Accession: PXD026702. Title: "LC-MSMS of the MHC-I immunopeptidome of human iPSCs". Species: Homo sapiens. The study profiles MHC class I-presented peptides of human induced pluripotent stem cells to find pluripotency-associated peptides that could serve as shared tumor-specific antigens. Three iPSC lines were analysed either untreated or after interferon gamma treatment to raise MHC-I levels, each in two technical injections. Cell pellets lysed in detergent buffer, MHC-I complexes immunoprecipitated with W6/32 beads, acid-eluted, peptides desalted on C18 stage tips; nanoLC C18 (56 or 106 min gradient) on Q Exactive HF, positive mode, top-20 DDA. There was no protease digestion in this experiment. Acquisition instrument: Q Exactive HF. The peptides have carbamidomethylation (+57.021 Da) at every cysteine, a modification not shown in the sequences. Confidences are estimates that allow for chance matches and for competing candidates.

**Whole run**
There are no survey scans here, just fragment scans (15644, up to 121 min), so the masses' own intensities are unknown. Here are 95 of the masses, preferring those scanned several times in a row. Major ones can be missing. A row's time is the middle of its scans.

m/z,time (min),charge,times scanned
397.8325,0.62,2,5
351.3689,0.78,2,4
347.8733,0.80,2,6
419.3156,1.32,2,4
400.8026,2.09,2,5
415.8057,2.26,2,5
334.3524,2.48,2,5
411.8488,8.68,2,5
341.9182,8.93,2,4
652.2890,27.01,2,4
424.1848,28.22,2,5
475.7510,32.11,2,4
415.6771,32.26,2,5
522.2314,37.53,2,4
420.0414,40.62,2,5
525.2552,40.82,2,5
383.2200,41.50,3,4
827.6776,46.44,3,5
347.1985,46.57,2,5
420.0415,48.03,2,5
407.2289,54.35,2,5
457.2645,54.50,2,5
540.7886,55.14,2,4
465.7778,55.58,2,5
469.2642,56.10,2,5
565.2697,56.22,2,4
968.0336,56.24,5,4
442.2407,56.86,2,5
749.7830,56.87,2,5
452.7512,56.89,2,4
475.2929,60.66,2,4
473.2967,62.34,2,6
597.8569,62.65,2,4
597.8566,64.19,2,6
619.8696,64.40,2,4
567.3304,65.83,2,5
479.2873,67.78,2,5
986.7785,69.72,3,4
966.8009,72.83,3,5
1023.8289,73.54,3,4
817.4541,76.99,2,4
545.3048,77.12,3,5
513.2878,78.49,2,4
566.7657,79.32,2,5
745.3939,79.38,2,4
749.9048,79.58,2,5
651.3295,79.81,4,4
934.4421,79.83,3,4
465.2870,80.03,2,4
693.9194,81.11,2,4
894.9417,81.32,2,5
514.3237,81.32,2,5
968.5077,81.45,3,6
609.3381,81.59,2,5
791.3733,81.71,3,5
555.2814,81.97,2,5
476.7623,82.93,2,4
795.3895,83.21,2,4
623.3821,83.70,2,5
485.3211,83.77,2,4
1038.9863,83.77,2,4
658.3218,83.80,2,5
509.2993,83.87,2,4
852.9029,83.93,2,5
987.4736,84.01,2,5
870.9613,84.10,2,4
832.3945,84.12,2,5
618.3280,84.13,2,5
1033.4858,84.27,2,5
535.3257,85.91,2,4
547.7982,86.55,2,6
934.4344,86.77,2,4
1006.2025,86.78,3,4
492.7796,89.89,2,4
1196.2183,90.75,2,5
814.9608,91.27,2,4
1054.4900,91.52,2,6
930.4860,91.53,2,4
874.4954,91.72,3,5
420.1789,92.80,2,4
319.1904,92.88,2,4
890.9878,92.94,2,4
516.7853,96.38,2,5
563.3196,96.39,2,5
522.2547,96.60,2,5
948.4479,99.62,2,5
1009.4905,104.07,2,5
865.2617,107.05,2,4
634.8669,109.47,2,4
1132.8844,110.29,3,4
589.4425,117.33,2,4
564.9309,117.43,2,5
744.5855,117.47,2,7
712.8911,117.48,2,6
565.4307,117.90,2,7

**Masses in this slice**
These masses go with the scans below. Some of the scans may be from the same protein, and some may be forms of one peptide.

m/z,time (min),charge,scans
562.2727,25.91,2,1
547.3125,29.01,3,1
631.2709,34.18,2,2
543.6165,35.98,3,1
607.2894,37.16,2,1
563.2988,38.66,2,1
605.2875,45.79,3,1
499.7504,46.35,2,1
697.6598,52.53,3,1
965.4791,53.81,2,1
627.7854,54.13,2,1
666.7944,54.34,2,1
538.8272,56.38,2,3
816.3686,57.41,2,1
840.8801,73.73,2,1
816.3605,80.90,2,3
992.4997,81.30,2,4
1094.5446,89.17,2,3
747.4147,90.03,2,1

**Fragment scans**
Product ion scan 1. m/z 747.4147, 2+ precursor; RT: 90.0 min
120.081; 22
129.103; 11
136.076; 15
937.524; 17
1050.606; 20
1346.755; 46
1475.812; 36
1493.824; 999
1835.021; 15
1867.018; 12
Shortlist: {"[+42.0106]-SRNLRTALIFGGF": "toss-up"}
Protein: Small integral membrane protein 20 (SMIM20, Q8N5G0), if the peptide is right
Fragment matches:
p+: 1493.82
y12-H2O+: 1346.76
imm. F: 120.08
b9-NH3+: 1050.61
b8-NH3+: 937.52

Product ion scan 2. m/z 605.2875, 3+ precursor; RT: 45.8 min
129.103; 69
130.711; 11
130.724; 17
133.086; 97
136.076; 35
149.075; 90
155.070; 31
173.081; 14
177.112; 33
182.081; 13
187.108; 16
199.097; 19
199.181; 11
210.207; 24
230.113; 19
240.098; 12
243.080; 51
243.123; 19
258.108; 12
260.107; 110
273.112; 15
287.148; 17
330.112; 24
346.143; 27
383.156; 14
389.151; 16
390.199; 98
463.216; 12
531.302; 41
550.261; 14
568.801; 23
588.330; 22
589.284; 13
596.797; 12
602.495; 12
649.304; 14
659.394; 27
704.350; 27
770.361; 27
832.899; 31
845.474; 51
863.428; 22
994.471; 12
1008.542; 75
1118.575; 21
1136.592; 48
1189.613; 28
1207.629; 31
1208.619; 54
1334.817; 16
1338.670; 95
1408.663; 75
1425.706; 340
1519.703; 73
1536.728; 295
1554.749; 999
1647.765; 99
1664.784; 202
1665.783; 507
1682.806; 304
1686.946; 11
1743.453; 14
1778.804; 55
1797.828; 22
Shortlist: {"MQESMAQYWKRNNK": "near certain"}
Protein: GPN-loop GTPase 1 (GPN1, Q9HCN4)
Fragment matches:
y12+: 1554.75
y13-NH3+: 1665.78
y11+: 1425.71
y13+: 1682.81
y12-H2O+: 1536.73
y13-H2O+: 1664.78
b2+: 260.11
y10+: 1338.67
y7+: 1008.54
y1-H2O+: 129.10
b2-NH3+: 243.08
y6+: 845.47
y8+: 1136.59
y4+: 531.30
imm. Y: 136.08
y13-H2O++: 832.90
y9+: 1207.63
y5+: 659.39
y11-H2O++: 704.35
y8++: 568.80
int QE-CO: 230.11
b3+: 389.15
int QE-H2O: 240.10
int QE: 258.11

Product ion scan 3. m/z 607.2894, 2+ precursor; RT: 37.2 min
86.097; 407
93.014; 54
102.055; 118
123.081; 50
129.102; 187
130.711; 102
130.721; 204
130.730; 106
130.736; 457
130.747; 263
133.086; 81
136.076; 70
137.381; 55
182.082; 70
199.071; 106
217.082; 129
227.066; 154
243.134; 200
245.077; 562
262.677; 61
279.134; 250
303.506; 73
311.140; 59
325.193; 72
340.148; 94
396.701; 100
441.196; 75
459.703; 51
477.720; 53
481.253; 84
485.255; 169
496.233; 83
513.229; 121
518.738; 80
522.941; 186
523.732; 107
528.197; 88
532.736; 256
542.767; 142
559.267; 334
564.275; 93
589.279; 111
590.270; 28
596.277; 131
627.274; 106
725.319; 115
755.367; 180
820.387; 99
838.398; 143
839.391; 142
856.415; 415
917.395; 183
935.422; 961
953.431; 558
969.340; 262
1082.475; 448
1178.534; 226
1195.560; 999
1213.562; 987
Shortlist: {"EDLTKNHDEL": "near certain"}
Protein: Reticulocalbin-1 (RCN1, Q15293)
Fragment matches:
p+: 1213.56
b8-H2O+: 935.42
b2+: 245.08
b8+: 953.43
b9+: 1082.48
y7+: 856.42
imm. L/I: 86.10
b9-H2O++: 532.74
y2-H2O+: 243.13
y6+: 755.37
y8++: 485.26
b2-H2O+: 227.07
b7+: 838.40
y9++: 542.77
y7-NH3+: 839.39
a2+: 217.08
y4+: 513.23
a1+: 102.06
y5+: 627.27
b7-H2O+: 820.39
b3-H2O+: 340.15
int TKNH: 481.25
b4-H2O+: 441.20

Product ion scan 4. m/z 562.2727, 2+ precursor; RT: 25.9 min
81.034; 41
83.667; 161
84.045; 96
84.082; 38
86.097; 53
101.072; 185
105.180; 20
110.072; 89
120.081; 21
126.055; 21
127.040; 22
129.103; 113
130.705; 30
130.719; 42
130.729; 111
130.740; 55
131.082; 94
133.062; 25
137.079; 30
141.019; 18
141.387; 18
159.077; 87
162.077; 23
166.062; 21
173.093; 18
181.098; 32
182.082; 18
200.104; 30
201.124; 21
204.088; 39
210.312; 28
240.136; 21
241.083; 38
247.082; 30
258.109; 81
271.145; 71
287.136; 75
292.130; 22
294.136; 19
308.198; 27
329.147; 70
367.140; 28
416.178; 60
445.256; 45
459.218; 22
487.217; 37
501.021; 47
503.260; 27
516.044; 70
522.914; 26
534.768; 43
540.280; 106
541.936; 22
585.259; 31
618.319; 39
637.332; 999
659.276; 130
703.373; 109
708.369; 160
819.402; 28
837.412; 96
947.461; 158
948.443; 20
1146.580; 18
Shortlist: {"SAQEAPPIHSS": "very likely"}
Protein: Glucose-6-phosphatase 3 (G6PC3, Q9BUM1)
Fragment matches:
y6+: 637.33
imm. Q: 101.07
y7+: 708.37
y9-H2O+: 947.46
y5+: 540.28
y8+: 837.41
imm. E-H2O: 84.05
a2+: 131.08
imm. H: 110.07
b2+: 159.08
int QE: 258.11
b3+: 287.14
int AQE: 329.15
b4+: 416.18
imm. L/I: 86.10
int PPIH: 445.26
b5+: 487.22
int AQ: 200.10
y8-H2O+: 819.40
int PPI: 308.20
a5+: 459.22
y9-NH3+: 948.44

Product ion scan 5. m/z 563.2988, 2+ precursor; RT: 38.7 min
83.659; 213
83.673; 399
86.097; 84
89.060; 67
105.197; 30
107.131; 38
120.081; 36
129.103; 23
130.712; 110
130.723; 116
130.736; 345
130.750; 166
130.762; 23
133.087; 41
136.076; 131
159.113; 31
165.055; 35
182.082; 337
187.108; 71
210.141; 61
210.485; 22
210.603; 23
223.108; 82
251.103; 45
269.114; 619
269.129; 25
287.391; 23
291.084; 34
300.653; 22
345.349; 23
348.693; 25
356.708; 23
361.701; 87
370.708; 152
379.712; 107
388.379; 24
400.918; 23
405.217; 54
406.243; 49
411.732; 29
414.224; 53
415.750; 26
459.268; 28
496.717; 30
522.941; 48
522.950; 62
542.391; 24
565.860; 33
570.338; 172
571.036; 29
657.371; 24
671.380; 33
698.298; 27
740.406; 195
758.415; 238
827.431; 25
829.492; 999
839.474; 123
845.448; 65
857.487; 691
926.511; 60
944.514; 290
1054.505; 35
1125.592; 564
Shortlist: {"RKIGDTSVSY": "near certain"}
Protein: Lamin-B1 (LMNB1, P20700)
Fragment matches:
a8+: 829.49
b8+: 857.49
y2+: 269.11
p+: 1125.59
y1+: 182.08
b9+: 944.51
b7+: 758.42
b7-H2O+: 740.41
b5+: 570.34
b7-H2O++: 370.71
imm. Y: 136.08
b8-H2O+: 839.47
b7++: 379.71
imm. L/I: 86.10
int SV: 187.11
b9-H2O+: 926.51
y2-H2O+: 251.10
b6+: 671.38
int SV-CO: 159.11

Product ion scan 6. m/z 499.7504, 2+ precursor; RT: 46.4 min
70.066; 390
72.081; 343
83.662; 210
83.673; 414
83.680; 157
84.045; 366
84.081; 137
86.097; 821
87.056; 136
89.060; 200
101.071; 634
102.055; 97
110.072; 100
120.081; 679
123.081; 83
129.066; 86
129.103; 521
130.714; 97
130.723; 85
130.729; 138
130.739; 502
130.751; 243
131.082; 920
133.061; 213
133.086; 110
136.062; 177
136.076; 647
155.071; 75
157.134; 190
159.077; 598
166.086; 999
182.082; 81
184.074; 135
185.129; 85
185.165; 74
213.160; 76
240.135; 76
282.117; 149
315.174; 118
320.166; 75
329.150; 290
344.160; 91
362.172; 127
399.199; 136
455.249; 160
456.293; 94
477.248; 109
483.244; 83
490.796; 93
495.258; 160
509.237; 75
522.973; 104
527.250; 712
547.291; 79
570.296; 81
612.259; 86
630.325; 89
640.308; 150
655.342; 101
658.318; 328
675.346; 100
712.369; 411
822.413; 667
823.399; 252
Shortlist: {"SAQGKPTYF": "near certain"}
Protein: Protein lin-28 homolog A (LIN28A, Q9H9Z2)
Fragment matches:
y1+: 166.09
a2+: 131.08
y4+: 527.25
imm. F: 120.08
y7-H2O+: 822.41
imm. Y: 136.08
imm. Q: 101.07
b2+: 159.08
y6+: 712.37
imm. P: 70.07
imm. Q-NH3: 84.05
y2+: 329.15
y7-NH3+: 823.40
imm. K-NH3: 84.08
int PTY: 362.17
y5+: 655.34
b4+: 344.16
y4-H2O+: 509.24

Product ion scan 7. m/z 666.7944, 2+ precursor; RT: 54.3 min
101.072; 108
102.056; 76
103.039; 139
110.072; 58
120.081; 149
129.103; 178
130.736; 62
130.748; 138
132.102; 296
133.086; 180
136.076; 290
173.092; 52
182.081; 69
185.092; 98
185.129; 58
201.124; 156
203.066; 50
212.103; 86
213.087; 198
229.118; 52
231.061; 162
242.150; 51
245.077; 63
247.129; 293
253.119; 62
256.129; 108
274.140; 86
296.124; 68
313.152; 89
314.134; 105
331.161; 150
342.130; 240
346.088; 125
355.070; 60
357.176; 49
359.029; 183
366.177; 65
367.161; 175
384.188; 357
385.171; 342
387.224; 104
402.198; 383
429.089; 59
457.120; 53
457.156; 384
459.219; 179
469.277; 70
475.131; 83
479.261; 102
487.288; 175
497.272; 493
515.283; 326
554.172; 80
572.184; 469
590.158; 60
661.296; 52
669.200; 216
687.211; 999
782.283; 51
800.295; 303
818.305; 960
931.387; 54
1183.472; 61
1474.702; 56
Shortlist: {"QTTALPDEDDDL": "very likely"}
Protein: GTP-binding nuclear protein Ran (RAN, P62826)
Fragment matches:
int PDEDDD: 687.21
y7+: 818.31
b5-H2O+: 497.27
int PDEDD: 572.18
int PDED: 457.16
b4+: 402.20
b4-H2O+: 384.19
b4-NH3+: 385.17
b5+: 515.28
y7-H2O+: 800.30
y1+: 132.10
y2+: 247.13
int PDE: 342.13
b2-NH3+: 213.09
a5+: 487.29
int DD: 231.06
b3+: 331.16
int DDD: 346.09
a1+: 101.07
int TTA-H2O: 256.13
b3-NH3+: 314.13
int TTAL: 387.22
b3-H2O+: 313.15
b2-H2O+: 212.10
int TTA: 274.14
int DEDD: 475.13
imm. E: 102.06
int DE: 245.08
b11-H2O+: 1183.47
int AL: 185.13
y8+: 931.39
y2-H2O+: 229.12
int TA: 173.09
int DD-CO: 203.07

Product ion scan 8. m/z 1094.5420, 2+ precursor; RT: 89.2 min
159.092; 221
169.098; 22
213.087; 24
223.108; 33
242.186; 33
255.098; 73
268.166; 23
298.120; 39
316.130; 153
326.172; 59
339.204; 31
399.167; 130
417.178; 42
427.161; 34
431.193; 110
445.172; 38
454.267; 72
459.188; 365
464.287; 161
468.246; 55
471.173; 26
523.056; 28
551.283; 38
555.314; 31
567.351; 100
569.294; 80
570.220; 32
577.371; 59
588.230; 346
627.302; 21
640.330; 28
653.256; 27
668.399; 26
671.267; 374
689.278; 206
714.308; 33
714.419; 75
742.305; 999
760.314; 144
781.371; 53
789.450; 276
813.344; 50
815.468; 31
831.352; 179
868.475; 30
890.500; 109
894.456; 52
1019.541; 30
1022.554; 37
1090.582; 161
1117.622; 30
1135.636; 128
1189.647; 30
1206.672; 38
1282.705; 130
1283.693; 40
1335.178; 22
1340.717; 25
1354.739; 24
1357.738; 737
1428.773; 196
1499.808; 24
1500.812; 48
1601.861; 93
Shortlist: {"[+42.0106]-TEWETAAPAVAETPDIKLFG": "near certain"}
Protein: Small ribosomal subunit protein uS7 (RPS5, P46782)
Fragment matches:
b6-H2O+: 742.31
y13+: 1357.74
b5-H2O+: 671.27
b3+: 459.19
b4+: 588.23
y7+: 789.45
imm. W: 159.09
b5+: 689.28
y14+: 1428.77
b7+: 831.35
y4+: 464.29
y10+: 1090.58
int EW: 316.13
b6+: 760.31
int WET-H2O: 399.17
a3+: 431.19
y8+: 890.50
int PDIKL: 567.35
int PAVAET: 569.29
int PDIKLF: 714.42
b2-H2O+: 255.10
int PDIK: 454.27
int PDI: 326.17
y5+: 577.37
int PAVAE: 468.25
b7-H2O+: 813.34
int WET: 417.18
int EW-H2O: 298.12
int EWE: 445.17
int EWE-H2O: 427.16
y2+: 223.11
int IK: 242.19
b4-H2O+: 570.22
int APAV: 339.20
y9+: 1019.54
y11+: 1189.65
y13-NH3+: 1340.72
int PD: 213.09
y15+: 1499.81
int PAV: 268.17
int AP: 169.10

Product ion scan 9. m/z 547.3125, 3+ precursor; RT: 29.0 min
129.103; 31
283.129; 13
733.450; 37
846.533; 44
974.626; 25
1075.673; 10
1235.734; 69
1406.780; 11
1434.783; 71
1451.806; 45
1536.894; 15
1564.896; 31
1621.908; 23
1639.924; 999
Shortlist: {"VRKERVVRPDSELG": "toss-up"}
Protein: Reticulocalbin-1 (RCN1, Q15293), if the peptide is right
Fragment matches:
p+: 1639.92
b12-NH3+: 1434.78
b10+: 1235.73
b12+: 1451.81
b13+: 1564.90
a13+: 1536.89

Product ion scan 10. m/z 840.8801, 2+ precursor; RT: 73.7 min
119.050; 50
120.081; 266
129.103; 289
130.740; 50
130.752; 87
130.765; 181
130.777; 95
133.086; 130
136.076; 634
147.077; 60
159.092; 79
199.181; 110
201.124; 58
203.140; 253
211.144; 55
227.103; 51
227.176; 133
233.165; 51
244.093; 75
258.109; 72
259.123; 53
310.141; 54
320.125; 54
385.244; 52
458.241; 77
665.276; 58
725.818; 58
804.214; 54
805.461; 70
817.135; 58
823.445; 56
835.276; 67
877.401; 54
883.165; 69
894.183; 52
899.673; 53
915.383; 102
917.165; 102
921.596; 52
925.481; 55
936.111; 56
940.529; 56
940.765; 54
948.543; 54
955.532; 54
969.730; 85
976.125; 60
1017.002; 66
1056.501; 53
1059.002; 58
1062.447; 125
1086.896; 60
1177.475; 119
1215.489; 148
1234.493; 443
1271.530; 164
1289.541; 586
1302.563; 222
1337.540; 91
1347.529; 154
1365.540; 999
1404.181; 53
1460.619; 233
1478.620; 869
Shortlist: {"GGEQEEERFDGMLLA": "near certain"}
Protein: Nuclear migration protein nudC (NUDC, Q9Y266)
Fragment matches:
b12+: 1365.54
b13+: 1478.62
b11+: 1234.49
imm. F: 120.08
y2+: 203.14
b13-H2O+: 1460.62
b12-H2O+: 1347.53
int LL: 227.18
b9+: 1062.45
b10+: 1177.48
int LL-CO: 199.18
b8+: 915.38
a12+: 1337.54
b3+: 244.09
int EQ: 258.11
int FDG: 320.13

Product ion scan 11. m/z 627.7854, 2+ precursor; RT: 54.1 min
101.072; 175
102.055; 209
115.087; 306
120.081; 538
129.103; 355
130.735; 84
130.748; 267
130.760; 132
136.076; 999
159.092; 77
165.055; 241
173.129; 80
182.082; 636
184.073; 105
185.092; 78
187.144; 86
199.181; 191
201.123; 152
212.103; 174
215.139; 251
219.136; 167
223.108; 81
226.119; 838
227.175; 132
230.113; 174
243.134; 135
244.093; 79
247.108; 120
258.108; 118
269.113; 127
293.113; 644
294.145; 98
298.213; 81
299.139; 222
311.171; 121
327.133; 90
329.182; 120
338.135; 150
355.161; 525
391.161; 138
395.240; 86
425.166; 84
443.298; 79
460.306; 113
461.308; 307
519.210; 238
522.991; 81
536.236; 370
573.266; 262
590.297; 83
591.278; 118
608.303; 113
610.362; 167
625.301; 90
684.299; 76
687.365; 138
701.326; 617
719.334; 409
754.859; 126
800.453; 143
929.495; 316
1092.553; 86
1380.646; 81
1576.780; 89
Shortlist: {"QTVFDQPQEY": "near certain"}
Protein: DnaJ homolog subfamily A member 3, mitochondrial (DNAJA3, Q96EY1)
Fragment matches:
imm. Y: 136.08
int QP: 226.12
y2-H2O+: 293.11
y1+: 182.08
b6-H2O+: 701.33
imm. F: 120.08
int PQE: 355.16
b6+: 719.33
y4+: 536.24
b5-H2O+: 573.27
y4-NH3+: 519.21
imm. E: 102.06
a1+: 101.07
b2-H2O+: 212.10
b2+: 230.11
int TV: 201.12
int FDQ: 391.16
b3-H2O+: 311.17
b3+: 329.18
int QE: 258.11
b5+: 591.28
int TV-CO: 173.13
int DQ: 244.09

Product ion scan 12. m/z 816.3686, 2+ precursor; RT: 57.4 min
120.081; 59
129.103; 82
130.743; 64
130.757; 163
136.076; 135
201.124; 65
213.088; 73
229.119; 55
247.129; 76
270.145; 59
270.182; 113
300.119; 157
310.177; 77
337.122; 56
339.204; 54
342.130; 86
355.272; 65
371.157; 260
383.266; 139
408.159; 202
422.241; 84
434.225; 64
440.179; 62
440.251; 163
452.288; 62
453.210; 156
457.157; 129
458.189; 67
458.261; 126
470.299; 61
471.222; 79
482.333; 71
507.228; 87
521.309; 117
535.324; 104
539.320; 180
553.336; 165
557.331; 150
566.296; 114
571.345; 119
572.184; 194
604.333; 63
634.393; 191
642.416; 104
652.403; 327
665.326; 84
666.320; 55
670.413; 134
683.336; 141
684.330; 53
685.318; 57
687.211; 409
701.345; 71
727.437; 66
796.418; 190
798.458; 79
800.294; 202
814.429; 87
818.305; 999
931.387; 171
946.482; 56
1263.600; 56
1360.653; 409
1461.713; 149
Compared with scan 7, this peptide measures about 299.15 Da heavier. Shared peaks include scan 7's y2+, y7+ and y8+. Shifted by that mass: that scan's b4+ to 701.35 (b7+ here), b5+ to 814.43 (b8+ here).
Shortlist: {"EVAQTTALPDEDDDL": "very likely"}
Protein: GTP-binding nuclear protein Ran (RAN, P62826)
Fragment matches:
y7+: 818.31
int PDEDDD: 687.21
y7-H2O+: 800.29
int PDEDD: 572.18
b8-H2O+: 796.42
y8+: 931.39
b7-H2O+: 683.34
int PDED: 457.16
b8+: 814.43
int PDE: 342.13
y2+: 247.13
b7+: 701.35
a2+: 201.12
b2+: 229.12

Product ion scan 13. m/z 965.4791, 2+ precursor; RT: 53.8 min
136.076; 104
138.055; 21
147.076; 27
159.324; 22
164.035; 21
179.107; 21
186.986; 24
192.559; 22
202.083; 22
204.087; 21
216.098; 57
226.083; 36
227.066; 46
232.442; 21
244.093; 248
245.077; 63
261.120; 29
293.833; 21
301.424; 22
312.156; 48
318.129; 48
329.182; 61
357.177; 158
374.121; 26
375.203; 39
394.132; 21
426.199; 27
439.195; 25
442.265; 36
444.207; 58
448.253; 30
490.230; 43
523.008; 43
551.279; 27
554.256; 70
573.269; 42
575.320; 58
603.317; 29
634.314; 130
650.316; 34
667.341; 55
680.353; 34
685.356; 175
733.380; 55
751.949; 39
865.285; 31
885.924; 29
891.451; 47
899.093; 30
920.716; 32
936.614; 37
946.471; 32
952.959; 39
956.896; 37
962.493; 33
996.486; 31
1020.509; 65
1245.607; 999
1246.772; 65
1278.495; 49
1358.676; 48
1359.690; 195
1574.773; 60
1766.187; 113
Shortlist: {"DQLSQLPEGASAVGESSVR": "near certain"}
Protein: Charged multivesicular body protein 1a (CHMP1A, Q9HD42)
Fragment matches:
y13+: 1245.61
b2+: 244.09
b6+: 685.36
b3+: 357.18
y6+: 634.31
b5-H2O+: 554.26
a3+: 329.18
b4+: 444.21
a2+: 216.10
y7+: 733.38
b6-H2O+: 667.34
y14+: 1358.68
y9+: 891.45
b2-NH3+: 227.07
int LSQL: 442.27
b2-H2O+: 226.08
y10+: 962.49
y4+: 448.25
b4-H2O+: 426.20

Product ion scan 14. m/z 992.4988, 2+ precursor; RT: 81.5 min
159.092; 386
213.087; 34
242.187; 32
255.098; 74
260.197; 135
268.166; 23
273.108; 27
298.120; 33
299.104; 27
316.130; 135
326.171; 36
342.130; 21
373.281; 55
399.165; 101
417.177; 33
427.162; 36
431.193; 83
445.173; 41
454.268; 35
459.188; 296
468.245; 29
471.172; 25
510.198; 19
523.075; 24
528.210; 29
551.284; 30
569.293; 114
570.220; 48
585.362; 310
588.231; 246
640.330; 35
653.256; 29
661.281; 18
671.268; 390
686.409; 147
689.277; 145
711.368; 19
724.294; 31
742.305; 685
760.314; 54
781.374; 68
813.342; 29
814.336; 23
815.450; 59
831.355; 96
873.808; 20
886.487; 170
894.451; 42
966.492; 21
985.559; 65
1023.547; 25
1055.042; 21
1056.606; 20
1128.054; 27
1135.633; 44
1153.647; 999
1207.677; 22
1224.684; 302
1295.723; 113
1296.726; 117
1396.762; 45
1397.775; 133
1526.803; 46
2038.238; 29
Relative to scan 8, this peptide measures about 204.09 Da lighter. Shared peaks include scan 8's b3+, b4+, b5+, b6+ and b7+. Moved by the same mass: that scan's y4+ to 260.20 (y2+ here), y5+ to 373.28 (y3+ here), y7+ to 585.36 (y5+ here), y8+ to 686.41 (y6+ here), y9+ to 815.45 (y7+ here).
Shortlist: {"[+42.0106]-TEWETAAPAVAETPDIKL": "near certain"}
Protein: Small ribosomal subunit protein uS7 (RPS5, P46782)
Fragment matches:
y11+: 1153.65
b6-H2O+: 742.31
b5-H2O+: 671.27
imm. W: 159.09
y5+: 585.36
y12+: 1224.68
b3+: 459.19
b4+: 588.23
y8+: 886.49
y6+: 686.41
b5+: 689.28
y2+: 260.20
int EW: 316.13
y13+ 13C: 1296.73
int PAVAET: 569.29
y13+: 1295.72
int WET-H2O: 399.17
b7+: 831.36
a3+: 431.19
b2-H2O+: 255.10
y9+: 985.56
y7+: 815.45
y3+: 373.28
b6+: 760.31
b4-H2O+: 570.22
y14+: 1396.76
y11-H2O+: 1135.63
int EWE: 445.17
int EWE-H2O: 427.16
int PDI: 326.17
int PDIK: 454.27
int PD: 213.09
int WET: 417.18
int EW-H2O: 298.12
y2-H2O+: 242.19
b7-H2O+: 813.34
int PAVAE: 468.25
b2+: 273.11
int PAV: 268.17
a5+: 661.28

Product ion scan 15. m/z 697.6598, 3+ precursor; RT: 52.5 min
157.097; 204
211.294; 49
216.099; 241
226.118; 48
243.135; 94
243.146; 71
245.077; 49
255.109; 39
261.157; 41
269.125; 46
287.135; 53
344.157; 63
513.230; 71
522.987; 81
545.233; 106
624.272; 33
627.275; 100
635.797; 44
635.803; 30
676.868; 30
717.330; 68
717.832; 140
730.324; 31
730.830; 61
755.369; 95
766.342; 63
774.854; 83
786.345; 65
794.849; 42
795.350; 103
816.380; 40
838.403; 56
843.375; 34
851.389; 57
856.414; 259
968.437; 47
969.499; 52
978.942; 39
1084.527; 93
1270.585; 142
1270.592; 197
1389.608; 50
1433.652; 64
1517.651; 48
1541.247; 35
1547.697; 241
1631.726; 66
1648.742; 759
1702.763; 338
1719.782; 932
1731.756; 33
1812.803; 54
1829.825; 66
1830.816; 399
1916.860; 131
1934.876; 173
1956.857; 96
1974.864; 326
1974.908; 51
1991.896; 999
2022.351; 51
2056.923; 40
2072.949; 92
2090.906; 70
Compared with scan 3, the neutral mass is about 877.39 Da heavier. The peaks in common include scan 3's y4+, y5+, y6+ and y7+. Moved by the same mass: scan 3's b8+ to 1830.82 (b17+ here).
Shortlist: {"VGSQATNYGEDLTKNHDEL": "near certain"}
Protein: Reticulocalbin-1 (RCN1, Q15293)
Fragment matches:
y18+: 1991.90
y15+: 1719.78
y14+: 1648.74
b17+: 1830.82
y15-NH3+: 1702.76
y18-NH3+: 1974.86
y7+: 856.41
int SQ: 216.10
y13+: 1547.70
b2+: 157.10
y11+: 1270.59
y17+: 1934.88
y17-H2O+: 1916.86
y5+: 627.28
y6+: 755.37
y2-H2O+: 243.14
y9+: 1084.53
int KN: 243.15
y4+: 513.23
y12++: 717.33
y14-NH3+: 1631.73
y16-H2O+: 1829.83
y12+: 1433.65
int GSQA: 344.16
y15-H2O++: 851.39
y7-H2O+: 838.40
b17-H2O+: 1812.80
int SQA: 287.14
y8+: 969.50
int ED: 245.08
b3-H2O+: 226.12
int SQA-H2O: 269.13
y11++: 635.80

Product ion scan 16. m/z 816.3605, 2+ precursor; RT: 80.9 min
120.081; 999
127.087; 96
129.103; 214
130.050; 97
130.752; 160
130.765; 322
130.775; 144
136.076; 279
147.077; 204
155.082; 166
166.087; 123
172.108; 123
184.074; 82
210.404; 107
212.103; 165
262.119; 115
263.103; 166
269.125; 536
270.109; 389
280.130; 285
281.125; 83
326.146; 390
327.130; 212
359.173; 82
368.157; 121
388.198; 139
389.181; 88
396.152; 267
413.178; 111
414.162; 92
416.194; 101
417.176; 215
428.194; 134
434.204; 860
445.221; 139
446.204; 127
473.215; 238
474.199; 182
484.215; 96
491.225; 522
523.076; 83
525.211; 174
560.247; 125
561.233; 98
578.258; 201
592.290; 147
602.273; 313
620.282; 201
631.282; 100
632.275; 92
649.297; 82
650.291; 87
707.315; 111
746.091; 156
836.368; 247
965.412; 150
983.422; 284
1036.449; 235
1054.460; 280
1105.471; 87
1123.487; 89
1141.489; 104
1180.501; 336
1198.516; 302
Shortlist: {"FGGPGGFSFEASGPGNF": "near certain"}
Protein: DnaJ homolog subfamily C member 7 (DNAJC7, Q99615)
Fragment matches:
imm. F: 120.08
y4+: 434.20
int PGN: 269.13
y5+: 491.23
int GPGN: 326.15
b13-H2O+: 1180.50
b7-H2O+: 602.27
b13+: 1198.52
y2+: 280.13
b10+: 983.42
b11+: 1054.46
b9-H2O+: 836.37
b6+: 473.22
b11-H2O+: 1036.45
y4-NH3+: 417.18
b7+: 620.28
y6+: 578.26
y5-NH3+: 474.20
y2-NH3+: 263.10
int GP: 155.08
int GGP: 212.10
b10-H2O+: 965.41
a7+: 592.29
a5+: 388.20
a6+: 445.22
int PGGFS: 446.20
y6-H2O+: 560.25
y1+: 166.09
b3+: 262.12
b8+: 707.32
b12+: 1141.49
b5+: 416.19
y7-H2O+: 631.28
y6-NH3+: 561.23
int GP-CO: 127.09
b12-H2O+: 1123.49
b4+: 359.17
y7+: 649.30

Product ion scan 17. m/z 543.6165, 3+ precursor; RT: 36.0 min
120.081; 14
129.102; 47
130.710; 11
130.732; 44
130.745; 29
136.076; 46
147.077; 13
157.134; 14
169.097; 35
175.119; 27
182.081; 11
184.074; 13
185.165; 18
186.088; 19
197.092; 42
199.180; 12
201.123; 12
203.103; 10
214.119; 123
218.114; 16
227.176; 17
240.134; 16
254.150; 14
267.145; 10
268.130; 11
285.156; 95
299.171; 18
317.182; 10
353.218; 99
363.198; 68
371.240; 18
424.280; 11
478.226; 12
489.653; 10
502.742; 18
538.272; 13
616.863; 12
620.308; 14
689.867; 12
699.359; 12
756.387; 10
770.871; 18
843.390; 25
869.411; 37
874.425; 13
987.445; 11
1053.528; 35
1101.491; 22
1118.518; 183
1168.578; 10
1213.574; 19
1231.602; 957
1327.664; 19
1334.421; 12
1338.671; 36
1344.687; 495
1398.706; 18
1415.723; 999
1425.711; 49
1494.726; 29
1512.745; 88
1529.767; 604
Shortlist: {"VNAIINSGPREDSTR": "near certain"}
Protein: Small ribosomal subunit protein uS7 (RPS5, P46782)
Fragment matches:
y13+: 1415.72
y11+: 1231.60
y14+: 1529.77
y12+: 1344.69
y10+: 1118.52
b2+: 214.12
b3+: 285.16
y14-NH3+: 1512.75
y3+: 363.20
b2-NH3+: 197.09
y1+: 175.12
y7-NH3+: 843.39
y10-NH3+: 1101.49
y12-NH3+: 1327.66
int NA: 186.09
y13-NH3+: 1398.71
y9++: 502.74
int NAI: 299.17
int II: 227.18
y13-H2O++: 699.36
int II-CO: 199.18
y4+: 478.23
b3-NH3+: 268.13
y9-NH3+: 987.45
b3-H2O+: 267.15
y14-H2O++: 756.39

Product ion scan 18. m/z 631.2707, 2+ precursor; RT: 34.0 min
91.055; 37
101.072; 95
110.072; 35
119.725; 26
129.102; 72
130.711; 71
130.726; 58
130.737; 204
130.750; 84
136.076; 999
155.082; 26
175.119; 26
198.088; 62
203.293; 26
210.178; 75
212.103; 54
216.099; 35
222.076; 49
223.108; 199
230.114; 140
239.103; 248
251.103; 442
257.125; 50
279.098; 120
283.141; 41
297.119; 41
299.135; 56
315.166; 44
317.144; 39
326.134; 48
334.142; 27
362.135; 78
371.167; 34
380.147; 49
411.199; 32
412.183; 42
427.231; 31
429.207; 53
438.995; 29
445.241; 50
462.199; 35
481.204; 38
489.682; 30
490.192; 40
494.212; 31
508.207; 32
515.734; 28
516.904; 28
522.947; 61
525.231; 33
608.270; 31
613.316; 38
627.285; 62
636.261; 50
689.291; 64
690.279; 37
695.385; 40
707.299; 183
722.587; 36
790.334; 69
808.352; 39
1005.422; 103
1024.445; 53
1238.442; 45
Shortlist: {"DYTQQATQSYG": "near certain"}
Protein: RNA-binding protein FUS (FUS, P35637)
Fragment matches:
imm. Y: 136.08
a2+: 251.10
y2+: 239.10
b6+: 707.30
int TQ: 230.11
b2+: 279.10
b9-H2O+: 1005.42
imm. Q: 101.07
b3-H2O+: 362.14
b7-H2O+: 790.33
b6-H2O+: 689.29
int QS-H2O: 198.09
int TQS-H2O: 299.14
int TQ-H2O: 212.10
int TQQA: 429.21
int QQ: 257.13
b5+: 636.26
b3+: 380.15
y3+: 326.13
b4-H2O+: 490.19
int TQS: 317.14
b7+: 808.35
b6-NH3+: 690.28
int QS: 216.10
b4+: 508.21
y6-H2O+: 608.27

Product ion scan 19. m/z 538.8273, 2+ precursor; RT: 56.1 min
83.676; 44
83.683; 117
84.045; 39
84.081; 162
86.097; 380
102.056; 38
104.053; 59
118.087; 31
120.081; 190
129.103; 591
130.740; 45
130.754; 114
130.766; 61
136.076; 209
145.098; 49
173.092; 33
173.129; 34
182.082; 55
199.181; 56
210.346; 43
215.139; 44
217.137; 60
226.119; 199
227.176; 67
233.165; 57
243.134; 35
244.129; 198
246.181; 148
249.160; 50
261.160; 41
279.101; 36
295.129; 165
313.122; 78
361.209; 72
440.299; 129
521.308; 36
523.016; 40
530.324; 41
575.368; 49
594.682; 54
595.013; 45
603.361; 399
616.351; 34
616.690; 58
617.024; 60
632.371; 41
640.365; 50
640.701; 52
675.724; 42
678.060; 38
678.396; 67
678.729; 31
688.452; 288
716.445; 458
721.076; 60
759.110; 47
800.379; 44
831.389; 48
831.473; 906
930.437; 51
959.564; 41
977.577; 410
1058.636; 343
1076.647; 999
Shortlist: {"RLAVYIDKV": "near certain"}
Protein: Lamin-B1 (LMNB1, P20700)
Fragment matches:
p+: 1076.65
b7+: 831.47
b6+: 716.45
b5+: 603.36
imm. L/I: 86.10
a6+: 688.45
imm. Y: 136.08
imm. K-NH3: 84.08
y2+: 246.18
b4+: 440.30
y3+: 361.21
a5+: 575.37
b8+: 959.56
y1+: 118.09

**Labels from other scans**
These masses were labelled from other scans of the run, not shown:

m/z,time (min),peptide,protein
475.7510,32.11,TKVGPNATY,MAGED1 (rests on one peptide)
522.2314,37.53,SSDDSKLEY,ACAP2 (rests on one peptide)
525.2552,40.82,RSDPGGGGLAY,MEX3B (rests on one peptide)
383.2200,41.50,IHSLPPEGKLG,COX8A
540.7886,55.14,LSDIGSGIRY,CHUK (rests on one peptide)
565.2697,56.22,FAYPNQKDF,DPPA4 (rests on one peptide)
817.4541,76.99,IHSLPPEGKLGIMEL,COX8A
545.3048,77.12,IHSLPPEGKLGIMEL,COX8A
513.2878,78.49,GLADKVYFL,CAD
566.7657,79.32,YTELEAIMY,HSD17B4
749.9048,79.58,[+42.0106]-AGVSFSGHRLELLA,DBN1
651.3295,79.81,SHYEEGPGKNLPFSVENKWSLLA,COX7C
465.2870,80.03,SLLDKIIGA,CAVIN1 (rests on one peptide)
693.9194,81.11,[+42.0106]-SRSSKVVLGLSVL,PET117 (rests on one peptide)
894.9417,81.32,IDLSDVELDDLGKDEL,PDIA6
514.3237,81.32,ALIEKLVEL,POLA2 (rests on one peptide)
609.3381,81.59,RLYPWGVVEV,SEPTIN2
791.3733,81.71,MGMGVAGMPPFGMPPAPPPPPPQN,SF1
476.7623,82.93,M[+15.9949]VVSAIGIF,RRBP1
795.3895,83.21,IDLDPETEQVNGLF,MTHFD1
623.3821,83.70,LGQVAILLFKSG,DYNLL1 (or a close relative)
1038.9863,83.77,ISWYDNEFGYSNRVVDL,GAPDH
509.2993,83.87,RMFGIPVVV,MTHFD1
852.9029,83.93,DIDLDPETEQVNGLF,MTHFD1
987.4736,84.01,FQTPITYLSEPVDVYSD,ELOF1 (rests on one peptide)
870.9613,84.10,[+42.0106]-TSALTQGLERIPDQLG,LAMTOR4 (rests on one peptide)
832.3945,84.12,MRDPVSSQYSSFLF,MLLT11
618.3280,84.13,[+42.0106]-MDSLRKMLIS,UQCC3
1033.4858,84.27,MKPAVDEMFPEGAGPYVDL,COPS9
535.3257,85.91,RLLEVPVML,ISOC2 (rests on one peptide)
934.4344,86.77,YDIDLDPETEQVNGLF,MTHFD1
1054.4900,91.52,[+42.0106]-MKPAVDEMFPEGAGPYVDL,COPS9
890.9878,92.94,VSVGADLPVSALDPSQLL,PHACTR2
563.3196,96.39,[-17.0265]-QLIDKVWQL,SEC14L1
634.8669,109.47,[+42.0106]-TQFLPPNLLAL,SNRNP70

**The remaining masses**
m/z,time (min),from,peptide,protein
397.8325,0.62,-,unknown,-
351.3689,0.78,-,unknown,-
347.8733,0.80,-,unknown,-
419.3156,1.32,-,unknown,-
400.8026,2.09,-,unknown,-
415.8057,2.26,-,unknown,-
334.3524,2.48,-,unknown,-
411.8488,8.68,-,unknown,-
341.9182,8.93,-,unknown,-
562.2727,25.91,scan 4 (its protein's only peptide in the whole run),SAQEAPPIHSS,G6PC3 (rests on one peptide)
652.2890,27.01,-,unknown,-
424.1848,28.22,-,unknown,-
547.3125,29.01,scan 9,VRKERVVRPDSELG (uncertain),"RCN1, if the peptide is right"
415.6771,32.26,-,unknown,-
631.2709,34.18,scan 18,DYTQQATQSYG,FUS
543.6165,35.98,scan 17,VNAIINSGPREDSTR,RPS5
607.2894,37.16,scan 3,EDLTKNHDEL,RCN1
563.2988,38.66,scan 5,RKIGDTSVSY,LMNB1
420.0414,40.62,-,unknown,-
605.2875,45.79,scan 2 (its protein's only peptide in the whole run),MQESMAQYWKRNNK,GPN1 (rests on one peptide)
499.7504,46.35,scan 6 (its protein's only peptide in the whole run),SAQGKPTYF,LIN28A (rests on one peptide)
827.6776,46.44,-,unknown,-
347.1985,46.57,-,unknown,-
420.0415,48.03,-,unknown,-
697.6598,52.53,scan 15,VGSQATNYGEDLTKNHDEL,RCN1
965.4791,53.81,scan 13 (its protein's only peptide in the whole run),DQLSQLPEGASAVGESSVR,CHMP1A (rests on one peptide)
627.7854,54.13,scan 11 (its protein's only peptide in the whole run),QTVFDQPQEY,DNAJA3 (rests on one peptide)
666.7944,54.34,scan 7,QTTALPDEDDDL,RAN
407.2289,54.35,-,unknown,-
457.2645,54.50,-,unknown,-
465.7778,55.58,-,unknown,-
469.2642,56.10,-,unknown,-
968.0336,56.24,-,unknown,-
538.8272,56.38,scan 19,RLAVYIDKV,LMNB1
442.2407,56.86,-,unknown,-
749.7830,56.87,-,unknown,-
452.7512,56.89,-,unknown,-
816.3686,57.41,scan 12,EVAQTTALPDEDDDL,RAN
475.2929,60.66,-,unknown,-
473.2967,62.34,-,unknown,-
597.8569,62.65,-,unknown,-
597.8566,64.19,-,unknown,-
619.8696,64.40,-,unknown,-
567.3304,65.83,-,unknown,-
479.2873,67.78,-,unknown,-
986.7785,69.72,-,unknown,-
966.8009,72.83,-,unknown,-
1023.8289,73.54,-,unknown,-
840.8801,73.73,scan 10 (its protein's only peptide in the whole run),GGEQEEERFDGMLLA,NUDC (rests on one peptide)
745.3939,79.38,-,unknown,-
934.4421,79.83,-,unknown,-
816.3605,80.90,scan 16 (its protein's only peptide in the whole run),FGGPGGFSFEASGPGNF,DNAJC7 (rests on one peptide)
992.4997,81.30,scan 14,[+42.0106]-TEWETAAPAVAETPDIKL,RPS5
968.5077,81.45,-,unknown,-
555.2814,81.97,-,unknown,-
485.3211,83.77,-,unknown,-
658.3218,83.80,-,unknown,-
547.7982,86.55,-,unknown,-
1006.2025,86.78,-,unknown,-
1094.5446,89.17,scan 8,[+42.0106]-TEWETAAPAVAETPDIKLFG,RPS5
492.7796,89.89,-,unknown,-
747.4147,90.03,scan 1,[+42.0106]-SRNLRTALIFGGF (uncertain),"SMIM20, if the peptide is right"
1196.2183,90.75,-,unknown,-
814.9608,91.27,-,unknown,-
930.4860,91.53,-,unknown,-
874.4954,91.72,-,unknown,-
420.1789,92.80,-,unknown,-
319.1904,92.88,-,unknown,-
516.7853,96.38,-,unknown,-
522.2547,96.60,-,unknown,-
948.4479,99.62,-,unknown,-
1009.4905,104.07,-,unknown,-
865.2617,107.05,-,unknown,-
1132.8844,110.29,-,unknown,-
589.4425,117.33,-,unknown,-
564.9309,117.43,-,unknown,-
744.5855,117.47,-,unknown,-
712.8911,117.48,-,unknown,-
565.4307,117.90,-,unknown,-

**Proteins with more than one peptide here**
- Scans 3 and 15: 2 peptides of Reticulocalbin-1 (RCN1, Q15293). These scans cover residues 313-331 of its 331 residues. Scan 9 may belong here too.
- Scans 5 and 19: 2 peptides of Lamin-B1 (LMNB1, P20700). These scans cover residues 42-50 and 473-482 of its 586 residues.
- Scans 7 and 12: 2 peptides of GTP-binding nuclear protein Ran (RAN, P62826). These scans cover residues 202-216 of its 216 residues.
- Scans 8, 14 and 17: 3 peptides of Small ribosomal subunit protein uS7 (RPS5, P46782). These scans cover residues 2-21 and 113-127 of its 204 residues.